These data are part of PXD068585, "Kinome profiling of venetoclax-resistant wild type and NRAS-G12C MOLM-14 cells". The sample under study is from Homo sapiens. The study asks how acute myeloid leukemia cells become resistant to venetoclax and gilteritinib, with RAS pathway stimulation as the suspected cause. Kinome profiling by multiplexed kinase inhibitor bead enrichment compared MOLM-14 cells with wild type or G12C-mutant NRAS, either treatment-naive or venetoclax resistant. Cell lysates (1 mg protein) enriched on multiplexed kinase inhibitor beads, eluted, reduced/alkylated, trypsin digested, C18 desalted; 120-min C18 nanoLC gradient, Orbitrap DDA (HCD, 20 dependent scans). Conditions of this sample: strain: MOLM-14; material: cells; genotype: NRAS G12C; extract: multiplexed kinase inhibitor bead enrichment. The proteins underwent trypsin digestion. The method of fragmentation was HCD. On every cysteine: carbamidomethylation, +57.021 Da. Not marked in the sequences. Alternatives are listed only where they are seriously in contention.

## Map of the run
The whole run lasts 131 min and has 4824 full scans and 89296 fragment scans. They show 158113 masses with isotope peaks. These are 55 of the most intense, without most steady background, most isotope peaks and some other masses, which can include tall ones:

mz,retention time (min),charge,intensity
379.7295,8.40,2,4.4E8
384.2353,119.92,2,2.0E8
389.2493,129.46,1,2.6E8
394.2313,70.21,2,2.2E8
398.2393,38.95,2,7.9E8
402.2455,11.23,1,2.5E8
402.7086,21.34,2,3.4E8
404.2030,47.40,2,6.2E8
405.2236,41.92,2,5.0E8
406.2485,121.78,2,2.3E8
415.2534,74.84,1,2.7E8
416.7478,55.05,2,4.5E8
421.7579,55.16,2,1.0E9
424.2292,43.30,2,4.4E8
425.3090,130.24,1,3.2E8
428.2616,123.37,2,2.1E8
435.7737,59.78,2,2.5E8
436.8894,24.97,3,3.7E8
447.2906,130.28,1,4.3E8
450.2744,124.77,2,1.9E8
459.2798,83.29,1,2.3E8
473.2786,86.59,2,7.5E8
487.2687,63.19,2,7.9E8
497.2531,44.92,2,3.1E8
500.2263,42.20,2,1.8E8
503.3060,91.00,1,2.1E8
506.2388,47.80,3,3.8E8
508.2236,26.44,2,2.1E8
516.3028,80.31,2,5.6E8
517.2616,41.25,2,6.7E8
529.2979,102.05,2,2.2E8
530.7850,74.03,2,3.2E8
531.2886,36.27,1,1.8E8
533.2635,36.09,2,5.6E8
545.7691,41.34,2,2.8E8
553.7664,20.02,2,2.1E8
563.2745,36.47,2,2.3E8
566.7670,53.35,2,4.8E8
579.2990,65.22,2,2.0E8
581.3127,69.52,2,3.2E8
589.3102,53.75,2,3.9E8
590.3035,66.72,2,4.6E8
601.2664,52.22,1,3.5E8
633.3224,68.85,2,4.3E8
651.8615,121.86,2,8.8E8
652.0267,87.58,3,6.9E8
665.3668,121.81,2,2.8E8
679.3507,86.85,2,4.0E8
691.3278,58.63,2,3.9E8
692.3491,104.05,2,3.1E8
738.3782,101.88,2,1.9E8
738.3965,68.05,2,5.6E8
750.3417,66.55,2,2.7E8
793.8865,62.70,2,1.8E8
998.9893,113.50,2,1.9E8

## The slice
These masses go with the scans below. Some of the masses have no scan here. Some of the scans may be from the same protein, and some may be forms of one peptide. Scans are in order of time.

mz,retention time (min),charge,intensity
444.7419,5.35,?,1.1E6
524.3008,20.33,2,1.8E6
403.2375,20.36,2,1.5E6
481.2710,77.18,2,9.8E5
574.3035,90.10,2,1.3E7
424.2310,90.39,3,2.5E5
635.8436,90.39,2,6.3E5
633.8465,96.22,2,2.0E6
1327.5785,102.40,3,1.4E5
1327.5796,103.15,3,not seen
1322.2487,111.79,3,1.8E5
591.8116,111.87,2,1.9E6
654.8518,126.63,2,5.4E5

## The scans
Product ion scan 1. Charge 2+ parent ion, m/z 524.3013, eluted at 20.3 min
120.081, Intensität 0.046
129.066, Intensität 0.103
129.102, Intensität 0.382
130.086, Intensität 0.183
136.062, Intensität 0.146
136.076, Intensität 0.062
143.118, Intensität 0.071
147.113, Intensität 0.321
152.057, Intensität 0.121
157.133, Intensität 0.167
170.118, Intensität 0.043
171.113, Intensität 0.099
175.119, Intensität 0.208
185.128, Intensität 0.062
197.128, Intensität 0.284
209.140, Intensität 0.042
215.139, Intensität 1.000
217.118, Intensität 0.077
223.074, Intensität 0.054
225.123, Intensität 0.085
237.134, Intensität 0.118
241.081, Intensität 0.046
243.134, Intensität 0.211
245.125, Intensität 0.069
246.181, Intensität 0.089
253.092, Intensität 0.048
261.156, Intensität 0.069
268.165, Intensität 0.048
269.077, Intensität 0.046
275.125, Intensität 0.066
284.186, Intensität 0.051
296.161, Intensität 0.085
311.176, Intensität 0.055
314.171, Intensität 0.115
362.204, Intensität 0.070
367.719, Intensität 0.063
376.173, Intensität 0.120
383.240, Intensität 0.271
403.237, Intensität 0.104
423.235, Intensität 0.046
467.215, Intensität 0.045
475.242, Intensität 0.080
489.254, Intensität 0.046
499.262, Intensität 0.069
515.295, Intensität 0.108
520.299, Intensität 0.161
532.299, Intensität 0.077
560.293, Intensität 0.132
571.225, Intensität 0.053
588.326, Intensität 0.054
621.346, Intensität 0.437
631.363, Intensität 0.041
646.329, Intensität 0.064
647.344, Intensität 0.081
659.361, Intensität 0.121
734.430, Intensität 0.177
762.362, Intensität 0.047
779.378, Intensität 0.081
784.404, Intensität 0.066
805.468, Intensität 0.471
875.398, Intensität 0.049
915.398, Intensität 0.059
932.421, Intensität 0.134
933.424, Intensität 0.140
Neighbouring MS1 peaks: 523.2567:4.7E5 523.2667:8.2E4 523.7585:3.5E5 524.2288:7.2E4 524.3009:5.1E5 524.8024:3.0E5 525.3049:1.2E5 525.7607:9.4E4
Call: EIAITHHVK [confident]
Marked peaks: [(147.113, "y1"), (246.181, "y2"), (383.240, "y3"), (520.299, "y4"), (621.346, "y5"), (311.176, "y5(2+)"), (734.430, "y6"), (367.719, "y6(2+)"), (805.468, "y7"), (403.237, "y7(2+)"), (243.134, "b2"), (314.171, "b3"), (129.102, "y1-H2O"), (130.086, "y1-NH3"), (225.123, "b2-H2O"), (296.161, "b3-H2O"), (784.404, "b7-H2O"), (215.139, "a2"), (515.295, "precursor-H2O(2+)"), (157.133, "IA-CO internal"), (185.128, "IA internal"), (209.140, "HV-CO internal"), (237.134, "HV internal"), (275.125, "HH internal"), (376.173, "THH internal"), (423.235, "AITH internal"), (475.242, "THHV internal"), (489.254, "ITHH internal")]
Probable second peptide in the scan: LGNDFHTNK, charge 2, m/z 523.26; its peaks: b2 171.113, y2 261.156, y3 362.204, y4 499.262, y5 646.329, y7 875.398, y8 932.421

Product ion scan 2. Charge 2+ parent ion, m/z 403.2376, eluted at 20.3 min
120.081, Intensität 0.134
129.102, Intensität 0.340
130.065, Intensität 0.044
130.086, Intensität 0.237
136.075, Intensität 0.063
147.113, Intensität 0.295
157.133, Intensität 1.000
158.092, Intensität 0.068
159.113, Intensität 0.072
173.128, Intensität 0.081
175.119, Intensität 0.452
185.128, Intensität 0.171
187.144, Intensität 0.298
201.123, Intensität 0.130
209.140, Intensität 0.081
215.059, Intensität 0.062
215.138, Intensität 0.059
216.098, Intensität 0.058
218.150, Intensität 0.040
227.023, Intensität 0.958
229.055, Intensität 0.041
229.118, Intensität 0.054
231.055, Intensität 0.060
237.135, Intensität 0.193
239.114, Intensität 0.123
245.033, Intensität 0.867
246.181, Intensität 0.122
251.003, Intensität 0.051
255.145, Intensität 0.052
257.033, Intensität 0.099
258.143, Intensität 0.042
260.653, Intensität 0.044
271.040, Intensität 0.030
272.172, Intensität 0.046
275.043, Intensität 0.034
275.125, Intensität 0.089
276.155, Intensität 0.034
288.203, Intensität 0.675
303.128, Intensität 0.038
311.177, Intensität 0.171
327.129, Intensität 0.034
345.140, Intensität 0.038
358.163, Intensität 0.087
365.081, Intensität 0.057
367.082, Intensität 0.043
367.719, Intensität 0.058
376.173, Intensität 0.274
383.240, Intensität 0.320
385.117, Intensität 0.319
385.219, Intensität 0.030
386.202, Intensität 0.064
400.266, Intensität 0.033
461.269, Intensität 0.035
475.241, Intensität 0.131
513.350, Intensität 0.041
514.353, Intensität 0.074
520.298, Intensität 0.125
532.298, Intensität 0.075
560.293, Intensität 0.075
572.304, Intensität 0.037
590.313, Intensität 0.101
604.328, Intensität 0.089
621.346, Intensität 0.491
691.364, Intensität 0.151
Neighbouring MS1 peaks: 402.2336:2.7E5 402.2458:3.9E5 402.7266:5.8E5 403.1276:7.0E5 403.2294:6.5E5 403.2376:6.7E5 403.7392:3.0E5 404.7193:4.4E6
Relative to scan 1, the neutral mass is about 242.13 Da lighter. The two peak together, so the shorter may have broken off the longer in the ion source. The peaks in common include scan 1's y1, y2, y3, y4, y5, y5(2+) and y6(2+).
Call: AITHHVK [confident]
Marked peaks: [(147.113, "y1"), (246.181, "y2"), (383.240, "y3"), (520.298, "y4"), (260.653, "y4(2+)"), (621.346, "y5"), (311.177, "y5(2+)"), (367.719, "y6(2+)"), (185.128, "b2"), (560.293, "b5"), (129.102, "y1-H2O"), (130.086, "y1-NH3"), (157.133, "a2"), (532.298, "a5"), (358.163, "THH-H2O internal"), (376.173, "THH internal"), (475.241, "THHV internal")]

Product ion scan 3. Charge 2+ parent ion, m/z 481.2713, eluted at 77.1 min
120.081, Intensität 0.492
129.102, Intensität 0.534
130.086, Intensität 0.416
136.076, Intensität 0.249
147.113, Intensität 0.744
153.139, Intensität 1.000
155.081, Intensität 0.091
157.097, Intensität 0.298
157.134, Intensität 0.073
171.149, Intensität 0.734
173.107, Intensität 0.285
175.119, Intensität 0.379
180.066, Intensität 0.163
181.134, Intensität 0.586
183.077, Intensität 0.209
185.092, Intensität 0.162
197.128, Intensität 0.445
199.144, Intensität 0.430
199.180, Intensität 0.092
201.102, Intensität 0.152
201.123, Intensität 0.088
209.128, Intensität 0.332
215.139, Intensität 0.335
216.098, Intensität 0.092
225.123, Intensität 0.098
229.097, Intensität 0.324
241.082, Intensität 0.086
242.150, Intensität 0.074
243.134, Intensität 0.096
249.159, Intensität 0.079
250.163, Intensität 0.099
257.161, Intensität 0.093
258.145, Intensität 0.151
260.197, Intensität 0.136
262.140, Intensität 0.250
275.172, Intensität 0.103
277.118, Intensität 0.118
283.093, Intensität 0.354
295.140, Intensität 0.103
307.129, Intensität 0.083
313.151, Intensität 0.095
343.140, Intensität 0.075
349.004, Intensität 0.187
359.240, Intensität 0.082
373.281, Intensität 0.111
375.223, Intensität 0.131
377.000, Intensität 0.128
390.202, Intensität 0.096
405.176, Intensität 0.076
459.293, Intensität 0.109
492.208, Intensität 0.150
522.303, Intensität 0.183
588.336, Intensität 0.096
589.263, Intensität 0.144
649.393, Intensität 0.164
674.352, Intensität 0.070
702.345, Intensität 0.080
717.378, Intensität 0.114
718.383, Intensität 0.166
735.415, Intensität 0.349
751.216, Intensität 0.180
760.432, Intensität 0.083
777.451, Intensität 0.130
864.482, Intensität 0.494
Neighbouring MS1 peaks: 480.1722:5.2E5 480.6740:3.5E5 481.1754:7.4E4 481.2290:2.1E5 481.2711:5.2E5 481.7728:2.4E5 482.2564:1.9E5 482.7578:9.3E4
Call: PSQFELLK [confident]
Marked peaks: [(147.113, "y1"), (260.197, "y2"), (373.281, "y3"), (649.393, "y5"), (777.451, "y6"), (864.482, "y7"), (185.092, "b2"), (313.151, "b3"), (589.263, "b5"), (702.345, "b6"), (129.102, "y1-H2O"), (130.086, "y1-NH3"), (295.140, "b3-H2O"), (157.097, "a2"), (674.352, "a6"), (390.202, "FEL internal"), (405.176, "QFE internal"), (492.208, "SQFE internal"), (120.081, "imm. F")]

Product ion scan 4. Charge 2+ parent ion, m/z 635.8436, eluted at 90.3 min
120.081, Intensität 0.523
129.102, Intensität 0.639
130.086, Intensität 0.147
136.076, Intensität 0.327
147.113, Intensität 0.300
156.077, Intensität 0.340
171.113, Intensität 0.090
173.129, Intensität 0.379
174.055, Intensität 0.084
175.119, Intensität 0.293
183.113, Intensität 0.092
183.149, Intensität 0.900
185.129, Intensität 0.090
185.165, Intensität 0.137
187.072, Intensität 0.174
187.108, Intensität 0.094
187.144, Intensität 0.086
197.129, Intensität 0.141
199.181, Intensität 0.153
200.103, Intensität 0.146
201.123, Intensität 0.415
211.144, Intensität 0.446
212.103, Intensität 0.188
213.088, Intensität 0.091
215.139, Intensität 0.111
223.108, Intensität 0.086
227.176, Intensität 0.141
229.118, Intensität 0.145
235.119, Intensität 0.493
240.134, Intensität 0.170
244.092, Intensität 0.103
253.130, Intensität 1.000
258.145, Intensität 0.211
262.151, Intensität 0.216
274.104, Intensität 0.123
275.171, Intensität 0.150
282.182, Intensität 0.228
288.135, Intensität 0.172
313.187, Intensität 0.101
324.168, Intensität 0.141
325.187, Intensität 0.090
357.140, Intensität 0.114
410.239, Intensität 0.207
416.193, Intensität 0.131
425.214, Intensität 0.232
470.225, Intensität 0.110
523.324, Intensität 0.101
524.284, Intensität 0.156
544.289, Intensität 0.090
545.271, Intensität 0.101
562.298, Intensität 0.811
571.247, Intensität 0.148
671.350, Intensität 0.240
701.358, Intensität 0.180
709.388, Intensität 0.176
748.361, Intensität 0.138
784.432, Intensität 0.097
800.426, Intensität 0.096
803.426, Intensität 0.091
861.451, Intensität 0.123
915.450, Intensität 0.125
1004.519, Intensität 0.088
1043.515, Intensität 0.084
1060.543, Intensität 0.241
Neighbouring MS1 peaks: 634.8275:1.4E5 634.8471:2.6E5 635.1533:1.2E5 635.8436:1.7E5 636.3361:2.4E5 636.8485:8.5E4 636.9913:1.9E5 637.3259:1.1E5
Call: PLAQLADPW[Trp->Kynurenin]QK [probable]
Marked peaks: [(147.113, "y1"), (275.171, "y2"), (562.298, "y4"), (748.361, "y6"), (861.451, "y7"), (1060.543, "y9"), (211.144, "b2"), (282.182, "b3"), (410.239, "b4"), (523.324, "b5"), (709.388, "b7"), (129.102, "y1-H2O"), (130.086, "y1-NH3"), (258.145, "y2-NH3"), (544.289, "y4-H2O"), (545.271, "y4-NH3"), (1043.515, "y9-NH3"), (183.149, "a2"), (313.187, "LAQ internal"), (416.193, "PW[Trp->Kynurenin]Q internal")]

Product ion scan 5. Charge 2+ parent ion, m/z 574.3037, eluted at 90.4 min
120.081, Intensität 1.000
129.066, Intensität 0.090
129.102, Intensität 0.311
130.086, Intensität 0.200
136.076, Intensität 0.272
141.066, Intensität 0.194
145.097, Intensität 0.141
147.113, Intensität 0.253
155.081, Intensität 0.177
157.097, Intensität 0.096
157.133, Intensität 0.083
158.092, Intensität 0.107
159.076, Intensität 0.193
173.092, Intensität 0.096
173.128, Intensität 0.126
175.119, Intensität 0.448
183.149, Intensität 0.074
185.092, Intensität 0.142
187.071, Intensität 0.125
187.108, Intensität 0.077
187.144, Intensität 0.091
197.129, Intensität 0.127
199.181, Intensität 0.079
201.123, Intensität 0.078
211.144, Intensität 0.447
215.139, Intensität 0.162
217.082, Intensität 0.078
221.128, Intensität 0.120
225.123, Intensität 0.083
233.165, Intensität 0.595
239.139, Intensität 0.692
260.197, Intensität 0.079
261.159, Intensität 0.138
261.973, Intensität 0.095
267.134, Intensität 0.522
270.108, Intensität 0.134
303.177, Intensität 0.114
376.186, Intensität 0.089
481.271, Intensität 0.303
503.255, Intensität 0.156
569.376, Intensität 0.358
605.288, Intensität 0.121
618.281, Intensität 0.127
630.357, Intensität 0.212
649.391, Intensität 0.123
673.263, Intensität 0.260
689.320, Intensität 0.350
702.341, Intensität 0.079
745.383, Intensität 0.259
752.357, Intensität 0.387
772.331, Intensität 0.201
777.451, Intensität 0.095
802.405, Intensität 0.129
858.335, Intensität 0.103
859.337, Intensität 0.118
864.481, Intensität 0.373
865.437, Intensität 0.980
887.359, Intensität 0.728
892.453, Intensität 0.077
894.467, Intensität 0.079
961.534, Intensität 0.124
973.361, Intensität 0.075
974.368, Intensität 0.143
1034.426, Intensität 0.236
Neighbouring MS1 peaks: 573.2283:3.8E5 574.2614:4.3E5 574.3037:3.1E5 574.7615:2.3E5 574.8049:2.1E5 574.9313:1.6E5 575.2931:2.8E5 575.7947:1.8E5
Relative to scan 3, this peptide measures about 186.06 Da heavier. Shared peaks include that scan's y1, y2, y5, y6 and y7.
Call: ADPSQFELLK [confident]
Marked peaks: [(147.113, "y1"), (260.197, "y2"), (649.391, "y5"), (777.451, "y6"), (864.481, "y7"), (961.534, "y8"), (481.271, "y8(2+)"), (187.071, "b2"), (129.102, "y1-H2O"), (130.086, "y1-NH3"), (159.076, "a2"), (702.341, "PSQFEL internal"), (120.081, "imm. F")]

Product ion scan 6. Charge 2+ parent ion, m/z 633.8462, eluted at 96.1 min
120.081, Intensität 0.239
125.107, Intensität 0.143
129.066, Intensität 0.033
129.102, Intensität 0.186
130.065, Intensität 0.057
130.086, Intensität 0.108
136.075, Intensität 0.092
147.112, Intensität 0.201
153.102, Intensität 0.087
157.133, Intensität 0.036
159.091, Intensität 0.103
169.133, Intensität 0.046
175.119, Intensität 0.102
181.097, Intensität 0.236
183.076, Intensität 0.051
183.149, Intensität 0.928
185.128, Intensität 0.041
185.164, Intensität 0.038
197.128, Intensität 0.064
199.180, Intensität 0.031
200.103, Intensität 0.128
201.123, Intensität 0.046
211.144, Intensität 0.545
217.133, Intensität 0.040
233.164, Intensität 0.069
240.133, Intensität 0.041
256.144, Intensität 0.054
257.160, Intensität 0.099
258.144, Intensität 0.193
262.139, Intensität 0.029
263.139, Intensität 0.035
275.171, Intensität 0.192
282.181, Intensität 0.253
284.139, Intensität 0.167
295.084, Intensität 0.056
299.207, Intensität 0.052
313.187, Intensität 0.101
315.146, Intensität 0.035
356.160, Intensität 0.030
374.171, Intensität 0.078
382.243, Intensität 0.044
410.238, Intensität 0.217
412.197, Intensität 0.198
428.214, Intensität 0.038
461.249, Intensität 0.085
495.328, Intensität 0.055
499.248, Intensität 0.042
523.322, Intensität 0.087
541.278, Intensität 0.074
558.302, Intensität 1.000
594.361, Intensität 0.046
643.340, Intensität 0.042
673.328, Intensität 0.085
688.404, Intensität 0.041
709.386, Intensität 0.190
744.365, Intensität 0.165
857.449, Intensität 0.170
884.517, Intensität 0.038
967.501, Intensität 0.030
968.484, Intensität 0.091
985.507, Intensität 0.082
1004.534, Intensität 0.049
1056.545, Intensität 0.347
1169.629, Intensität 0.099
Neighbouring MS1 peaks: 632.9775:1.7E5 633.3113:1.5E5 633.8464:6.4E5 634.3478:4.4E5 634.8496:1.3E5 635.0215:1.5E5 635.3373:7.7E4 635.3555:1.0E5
Relative to scan 4, the neutral mass is about 3.99 Da lighter. The peaks in common include scan 4's b2, b3, b4, b5, b7, y1 and y2. Shifted by that mass: that scan's y4 to 558.302, y6 to 744.365, y7 to 857.449, y9 to 1056.545.
Call: PLAQLADPWQK [confident]
Marked peaks: [(147.112, "y1"), (275.171, "y2"), (461.249, "y3"), (558.302, "y4"), (673.328, "y5"), (744.365, "y6"), (857.449, "y7"), (985.507, "y8"), (1056.545, "y9"), (1169.629, "y10"), (211.144, "b2"), (282.181, "b3"), (410.238, "b4"), (523.322, "b5"), (594.361, "b6"), (709.386, "b7"), (129.102, "y1-H2O"), (130.086, "y1-NH3"), (257.160, "y2-H2O"), (258.144, "y2-NH3"), (541.278, "y4-NH3"), (967.501, "y8-H2O"), (968.484, "y8-NH3"), (183.149, "a2"), (382.243, "a4"), (495.328, "a5"), (157.133, "LA-CO internal"), (185.128, "LA internal"), (200.103, "AQ internal"), (256.144, "PW-CO internal"), (284.139, "PW internal"), (313.187, "LAQ internal"), (315.146, "WQ internal"), (412.197, "PWQ internal"), (428.214, "QLAD internal"), (159.091, "imm. W")]

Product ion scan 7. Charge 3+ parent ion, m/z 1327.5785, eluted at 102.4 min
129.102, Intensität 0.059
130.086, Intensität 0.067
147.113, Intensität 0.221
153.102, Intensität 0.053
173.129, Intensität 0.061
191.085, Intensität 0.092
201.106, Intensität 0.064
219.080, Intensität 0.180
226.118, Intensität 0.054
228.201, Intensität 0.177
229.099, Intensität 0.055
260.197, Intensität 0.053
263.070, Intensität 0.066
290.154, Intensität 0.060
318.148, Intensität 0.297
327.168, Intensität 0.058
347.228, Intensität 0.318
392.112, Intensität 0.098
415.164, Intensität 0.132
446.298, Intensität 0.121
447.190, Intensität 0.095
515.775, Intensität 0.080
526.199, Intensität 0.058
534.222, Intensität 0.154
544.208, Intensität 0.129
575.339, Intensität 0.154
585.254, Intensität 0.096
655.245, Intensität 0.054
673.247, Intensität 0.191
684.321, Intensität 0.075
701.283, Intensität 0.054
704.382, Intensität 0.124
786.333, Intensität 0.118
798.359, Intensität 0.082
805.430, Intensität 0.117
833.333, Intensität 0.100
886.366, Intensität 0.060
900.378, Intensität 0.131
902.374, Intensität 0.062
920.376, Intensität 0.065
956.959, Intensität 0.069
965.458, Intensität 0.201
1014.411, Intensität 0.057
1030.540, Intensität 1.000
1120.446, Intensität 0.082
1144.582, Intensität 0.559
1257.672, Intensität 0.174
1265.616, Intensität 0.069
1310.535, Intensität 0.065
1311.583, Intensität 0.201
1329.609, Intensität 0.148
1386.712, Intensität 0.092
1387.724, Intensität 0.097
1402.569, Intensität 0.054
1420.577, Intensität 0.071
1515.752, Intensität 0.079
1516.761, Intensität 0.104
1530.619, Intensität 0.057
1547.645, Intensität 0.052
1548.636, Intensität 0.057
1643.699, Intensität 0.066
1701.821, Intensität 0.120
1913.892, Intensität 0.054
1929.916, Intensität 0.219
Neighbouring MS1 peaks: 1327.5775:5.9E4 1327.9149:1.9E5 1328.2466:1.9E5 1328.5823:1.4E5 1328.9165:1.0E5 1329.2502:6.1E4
Call: M[Oxidation]AVESPSDSAENGQQIM[Oxidation]DEPMGEEEINPQTEEVSIK [confident]
Marked peaks: [(147.113, "y1"), (260.197, "y2"), (347.228, "y3"), (446.298, "y4"), (575.339, "y5"), (704.382, "y6"), (805.430, "y7"), (1030.540, "y9"), (515.775, "y9(2+)"), (1144.582, "y10"), (1257.672, "y11"), (1386.712, "y12"), (1515.752, "y13"), (1701.821, "y15"), (1929.916, "y17"), (965.458, "y17(2+)"), (219.080, "b2"), (318.148, "b3"), (447.190, "b4"), (534.222, "b5"), (833.333, "b8"), (1120.446, "b11"), (129.102, "y1-H2O"), (130.086, "y1-NH3"), (1643.699, "b16-NH3"), (191.085, "a2"), (290.154, "a3"), (201.106, "PM-CO internal"), (226.118, "PQ internal"), (229.099, "PM internal"), (263.070, "M[Oxidation]D internal"), (327.168, "PQT internal"), (392.112, "M[Oxidation]DE internal"), (415.164, "EPMG internal"), (544.208, "PMGEE internal"), (585.254, "PQTEE internal"), (673.247, "PMGEEE internal"), (684.321, "PQTEEV internal"), (1387.724, "y12 iso1"), (1516.761, "y13 iso1")]

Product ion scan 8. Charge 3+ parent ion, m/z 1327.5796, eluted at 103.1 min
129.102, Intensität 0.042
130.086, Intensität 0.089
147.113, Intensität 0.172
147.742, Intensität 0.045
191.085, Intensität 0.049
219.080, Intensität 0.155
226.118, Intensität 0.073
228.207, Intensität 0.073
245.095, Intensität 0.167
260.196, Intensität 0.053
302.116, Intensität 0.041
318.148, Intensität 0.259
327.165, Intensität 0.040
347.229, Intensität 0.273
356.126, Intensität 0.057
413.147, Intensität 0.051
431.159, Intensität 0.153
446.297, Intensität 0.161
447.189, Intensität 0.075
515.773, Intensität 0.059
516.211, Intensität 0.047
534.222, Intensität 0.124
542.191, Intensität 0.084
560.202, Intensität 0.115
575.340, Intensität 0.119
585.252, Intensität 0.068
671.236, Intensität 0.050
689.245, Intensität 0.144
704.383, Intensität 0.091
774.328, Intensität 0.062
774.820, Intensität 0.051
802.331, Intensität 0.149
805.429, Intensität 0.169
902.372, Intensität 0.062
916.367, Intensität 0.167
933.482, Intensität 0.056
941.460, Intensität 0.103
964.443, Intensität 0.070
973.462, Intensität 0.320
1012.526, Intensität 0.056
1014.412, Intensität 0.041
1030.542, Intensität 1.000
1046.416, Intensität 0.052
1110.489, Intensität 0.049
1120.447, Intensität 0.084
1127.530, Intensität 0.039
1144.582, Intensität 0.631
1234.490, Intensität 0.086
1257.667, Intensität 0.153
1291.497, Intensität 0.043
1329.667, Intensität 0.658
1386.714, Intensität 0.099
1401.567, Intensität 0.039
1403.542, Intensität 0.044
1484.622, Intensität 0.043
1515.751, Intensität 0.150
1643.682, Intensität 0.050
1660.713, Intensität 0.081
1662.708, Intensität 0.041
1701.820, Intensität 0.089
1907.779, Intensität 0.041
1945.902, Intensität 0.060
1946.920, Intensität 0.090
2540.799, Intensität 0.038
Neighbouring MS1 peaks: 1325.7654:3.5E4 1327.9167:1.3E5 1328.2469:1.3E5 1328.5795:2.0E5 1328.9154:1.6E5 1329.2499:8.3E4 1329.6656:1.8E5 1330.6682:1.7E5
The same precursor as scan 7. A modification may sit on another residue here, which would move the fragments between the two sites. The peaks in common include scan 7's y7, y9, y9(2+), y10, y11, y12, y13 and y15.
Call: M[Oxidation]AVESPSDSAENGQQIMDEPM[Oxidation]GEEEINPQTEEVSIK [confident]
Marked peaks: [(147.113, "y1"), (260.196, "y2"), (347.229, "y3"), (446.297, "y4"), (575.340, "y5"), (704.383, "y6"), (805.429, "y7"), (933.482, "y8"), (1030.542, "y9"), (515.773, "y9(2+)"), (1144.582, "y10"), (1257.667, "y11"), (1386.714, "y12"), (1515.751, "y13"), (1701.820, "y15"), (1945.902, "y17"), (973.462, "y17(2+)"), (219.080, "b2"), (318.148, "b3"), (447.189, "b4"), (534.222, "b5"), (1120.447, "b11"), (1234.490, "b12"), (1660.713, "b16"), (129.102, "y1-H2O"), (130.086, "y1-NH3"), (1012.526, "y9-H2O"), (941.460, "y17-CH4SO(2+)"), (964.443, "y17-H2O(2+)"), (516.211, "b5-H2O"), (1401.567, "b14-H2O"), (1643.682, "b16-NH3"), (191.085, "a2"), (226.118, "PQ internal"), (245.095, "PM[Oxidation] internal"), (302.116, "PM[Oxidation]G internal"), (327.165, "PQT internal"), (431.159, "EPM[Oxidation]G internal"), (560.202, "PM[Oxidation]GEE internal"), (585.252, "PQTEE internal"), (689.245, "PM[Oxidation]GEEE internal"), (1946.920, "y17 iso1")]

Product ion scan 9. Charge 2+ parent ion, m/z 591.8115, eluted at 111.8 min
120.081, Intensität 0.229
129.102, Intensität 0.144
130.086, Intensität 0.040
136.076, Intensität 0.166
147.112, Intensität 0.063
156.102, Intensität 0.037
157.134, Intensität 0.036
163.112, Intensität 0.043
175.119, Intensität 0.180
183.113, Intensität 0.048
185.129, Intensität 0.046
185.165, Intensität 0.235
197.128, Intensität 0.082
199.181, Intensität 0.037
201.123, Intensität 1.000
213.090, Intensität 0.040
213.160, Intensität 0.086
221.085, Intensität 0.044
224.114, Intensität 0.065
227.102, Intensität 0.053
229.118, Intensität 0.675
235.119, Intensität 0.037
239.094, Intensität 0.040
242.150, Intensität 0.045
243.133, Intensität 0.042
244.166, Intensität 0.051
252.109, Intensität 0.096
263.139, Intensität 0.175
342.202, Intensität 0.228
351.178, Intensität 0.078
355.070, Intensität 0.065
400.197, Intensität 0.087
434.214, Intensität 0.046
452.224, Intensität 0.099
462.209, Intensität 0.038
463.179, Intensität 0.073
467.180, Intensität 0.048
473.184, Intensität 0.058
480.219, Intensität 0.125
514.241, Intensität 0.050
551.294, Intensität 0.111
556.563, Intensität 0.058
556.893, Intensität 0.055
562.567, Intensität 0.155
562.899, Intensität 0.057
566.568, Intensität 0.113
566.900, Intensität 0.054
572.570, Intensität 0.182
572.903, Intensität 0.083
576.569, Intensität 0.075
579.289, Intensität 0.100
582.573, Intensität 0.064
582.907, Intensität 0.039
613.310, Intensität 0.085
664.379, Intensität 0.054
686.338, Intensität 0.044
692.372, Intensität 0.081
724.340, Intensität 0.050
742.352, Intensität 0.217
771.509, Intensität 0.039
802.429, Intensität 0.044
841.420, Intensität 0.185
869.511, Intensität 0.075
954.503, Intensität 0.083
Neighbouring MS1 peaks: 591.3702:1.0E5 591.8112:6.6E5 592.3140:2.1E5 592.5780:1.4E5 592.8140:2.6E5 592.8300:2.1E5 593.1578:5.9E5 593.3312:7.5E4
Call: DILVEVNHPF [confident]
Marked peaks: [(263.139, "y2"), (400.197, "y3"), (514.241, "y4"), (613.310, "y5"), (742.352, "y6"), (841.420, "y7"), (954.503, "y8"), (229.118, "b2"), (342.202, "b3"), (724.340, "y6-H2O"), (201.123, "a2"), (185.165, "LV-CO internal"), (213.160, "LV internal"), (224.114, "NH-CO internal"), (235.119, "HP internal"), (252.109, "NH internal"), (351.178, "VNH internal"), (480.219, "EVNH internal"), (120.081, "imm. F")]

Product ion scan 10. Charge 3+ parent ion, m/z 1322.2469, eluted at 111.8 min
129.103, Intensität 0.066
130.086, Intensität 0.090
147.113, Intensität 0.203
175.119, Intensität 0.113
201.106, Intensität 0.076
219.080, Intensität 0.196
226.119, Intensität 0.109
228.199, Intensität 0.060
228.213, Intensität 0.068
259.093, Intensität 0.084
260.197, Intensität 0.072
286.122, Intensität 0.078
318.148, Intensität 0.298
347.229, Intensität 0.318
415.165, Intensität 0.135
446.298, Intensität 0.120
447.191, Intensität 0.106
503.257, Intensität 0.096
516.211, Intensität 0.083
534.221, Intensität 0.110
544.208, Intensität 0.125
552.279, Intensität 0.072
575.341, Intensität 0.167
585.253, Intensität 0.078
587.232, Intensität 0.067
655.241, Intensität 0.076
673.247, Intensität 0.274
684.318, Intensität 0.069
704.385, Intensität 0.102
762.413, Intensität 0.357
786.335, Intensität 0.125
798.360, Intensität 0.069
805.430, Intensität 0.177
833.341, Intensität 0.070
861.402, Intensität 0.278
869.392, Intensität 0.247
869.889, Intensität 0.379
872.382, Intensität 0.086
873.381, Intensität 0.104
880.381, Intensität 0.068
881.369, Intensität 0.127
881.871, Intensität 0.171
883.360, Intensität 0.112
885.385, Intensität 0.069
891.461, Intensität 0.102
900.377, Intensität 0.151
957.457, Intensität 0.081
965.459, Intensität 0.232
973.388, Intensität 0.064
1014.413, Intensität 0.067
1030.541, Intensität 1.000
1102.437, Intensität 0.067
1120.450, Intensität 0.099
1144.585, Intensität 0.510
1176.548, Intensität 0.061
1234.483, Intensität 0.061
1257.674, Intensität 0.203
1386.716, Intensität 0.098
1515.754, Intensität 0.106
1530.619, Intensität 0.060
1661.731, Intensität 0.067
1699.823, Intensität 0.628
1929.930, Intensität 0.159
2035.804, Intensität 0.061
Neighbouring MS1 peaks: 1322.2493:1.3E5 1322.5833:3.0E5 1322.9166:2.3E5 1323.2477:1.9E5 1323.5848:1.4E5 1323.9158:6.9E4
Relative to scan 7, this peptide measures about 15.99 Da lighter. Recurring here: scan 7's y6, y7, y9, y10, y11, y12, y13 and y17(2+).
Call: M[Oxidation]AVESPSDSAENGQQIMDEPMGEEEINPQTEEVSIK [confident]
Marked peaks: [(147.113, "y1"), (260.197, "y2"), (347.229, "y3"), (446.298, "y4"), (575.341, "y5"), (704.385, "y6"), (805.430, "y7"), (1030.541, "y9"), (1144.585, "y10"), (1257.674, "y11"), (1386.716, "y12"), (1515.754, "y13"), (965.459, "y17(2+)"), (219.080, "b2"), (318.148, "b3"), (447.191, "b4"), (534.221, "b5"), (833.341, "b8"), (1120.450, "b11"), (1234.483, "b12"), (129.103, "y1-H2O"), (130.086, "y1-NH3"), (516.211, "b5-H2O"), (973.388, "b10-H2O"), (1102.437, "b11-H2O"), (226.119, "PQ internal"), (259.093, "EE internal"), (286.122, "PMG internal"), (415.165, "EPMG internal"), (544.208, "PMGEE internal"), (585.253, "PQTEE internal"), (587.232, "PSDSAE internal"), (673.247, "PMGEEE internal"), (684.318, "PQTEEV internal")]

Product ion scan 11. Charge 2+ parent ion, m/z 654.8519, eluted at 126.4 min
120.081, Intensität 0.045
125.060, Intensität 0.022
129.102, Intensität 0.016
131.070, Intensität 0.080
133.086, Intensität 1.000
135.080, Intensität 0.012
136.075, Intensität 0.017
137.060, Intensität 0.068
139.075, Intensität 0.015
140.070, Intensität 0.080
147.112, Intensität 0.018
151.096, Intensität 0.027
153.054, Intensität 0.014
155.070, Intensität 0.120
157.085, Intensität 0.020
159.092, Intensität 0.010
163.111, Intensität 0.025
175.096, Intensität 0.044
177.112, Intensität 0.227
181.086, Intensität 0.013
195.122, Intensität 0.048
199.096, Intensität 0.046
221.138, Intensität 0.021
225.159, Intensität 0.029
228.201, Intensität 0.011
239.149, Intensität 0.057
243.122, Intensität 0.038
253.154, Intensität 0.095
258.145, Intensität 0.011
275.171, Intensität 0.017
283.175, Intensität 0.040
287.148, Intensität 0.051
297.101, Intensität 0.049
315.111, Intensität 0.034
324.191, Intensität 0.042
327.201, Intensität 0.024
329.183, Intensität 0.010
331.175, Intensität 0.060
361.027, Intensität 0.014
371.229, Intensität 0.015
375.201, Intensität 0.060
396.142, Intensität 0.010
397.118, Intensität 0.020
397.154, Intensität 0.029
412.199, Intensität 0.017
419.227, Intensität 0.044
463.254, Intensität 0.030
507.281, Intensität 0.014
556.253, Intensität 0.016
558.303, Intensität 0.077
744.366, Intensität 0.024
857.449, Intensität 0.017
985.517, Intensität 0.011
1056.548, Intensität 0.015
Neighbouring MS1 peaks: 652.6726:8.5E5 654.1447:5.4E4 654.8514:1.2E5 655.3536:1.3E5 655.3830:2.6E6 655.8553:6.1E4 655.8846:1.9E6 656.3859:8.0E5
Compared with scan 6, the neutral mass is about 42.01 Da heavier. Recurring here: scan 6's y1, y2, y4, y6, y7, y8 and y9. Moved by the same mass: that scan's b2 to 253.154, b3 to 324.191.
Call: [Acetyl]-PLAQLADPWQK [confident]
Marked peaks: [(147.112, "y1"), (275.171, "y2"), (558.303, "y4"), (744.366, "y6"), (857.449, "y7"), (985.517, "y8"), (1056.548, "y9"), (140.070, "b1"), (253.154, "b2"), (324.191, "b3"), (129.102, "y1-H2O"), (258.145, "y2-NH3"), (225.159, "a2"), (159.092, "imm. W")]

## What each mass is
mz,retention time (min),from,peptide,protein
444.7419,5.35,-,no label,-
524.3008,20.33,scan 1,EIAITHHVK,RPS6KA3
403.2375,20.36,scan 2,AITHHVK,RPS6KA3
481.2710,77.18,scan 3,PSQFELLK,RPS6KA3 (or a close relative)
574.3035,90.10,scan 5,ADPSQFELLK,RPS6KA3 (or a close relative)
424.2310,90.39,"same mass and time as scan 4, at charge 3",PLAQLADPW[Trp->Kynurenin]QK,RPS6KA3
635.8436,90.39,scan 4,PLAQLADPW[Trp->Kynurenin]QK,RPS6KA3
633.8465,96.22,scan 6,PLAQLADPWQK,RPS6KA3
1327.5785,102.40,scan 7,M[Oxidation]AVESPSDSAENGQQIM[Oxidation]DEPMGEEEINPQTEEVSIK,RPS6KA3
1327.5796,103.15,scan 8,M[Oxidation]AVESPSDSAENGQQIMDEPM[Oxidation]GEEEINPQTEEVSIK,RPS6KA3
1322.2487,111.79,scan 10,M[Oxidation]AVESPSDSAENGQQIMDEPMGEEEINPQTEEVSIK,RPS6KA3
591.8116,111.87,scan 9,DILVEVNHPF,RPS6KA3 (or a close relative)
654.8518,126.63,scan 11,[Acetyl]-PLAQLADPWQK,RPS6KA3

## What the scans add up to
- Scans 1, 2, 3, 4, 5, 6, 7, 8, 9, 10 and 11: 7 peptides of Ribosomal protein S6 kinase alpha-3 (RPS6KA3, P51812). These scans cover residues 2-57, 63-72 and 120-129 of its 740 residues. 3 of the peptides could also come from a close relative.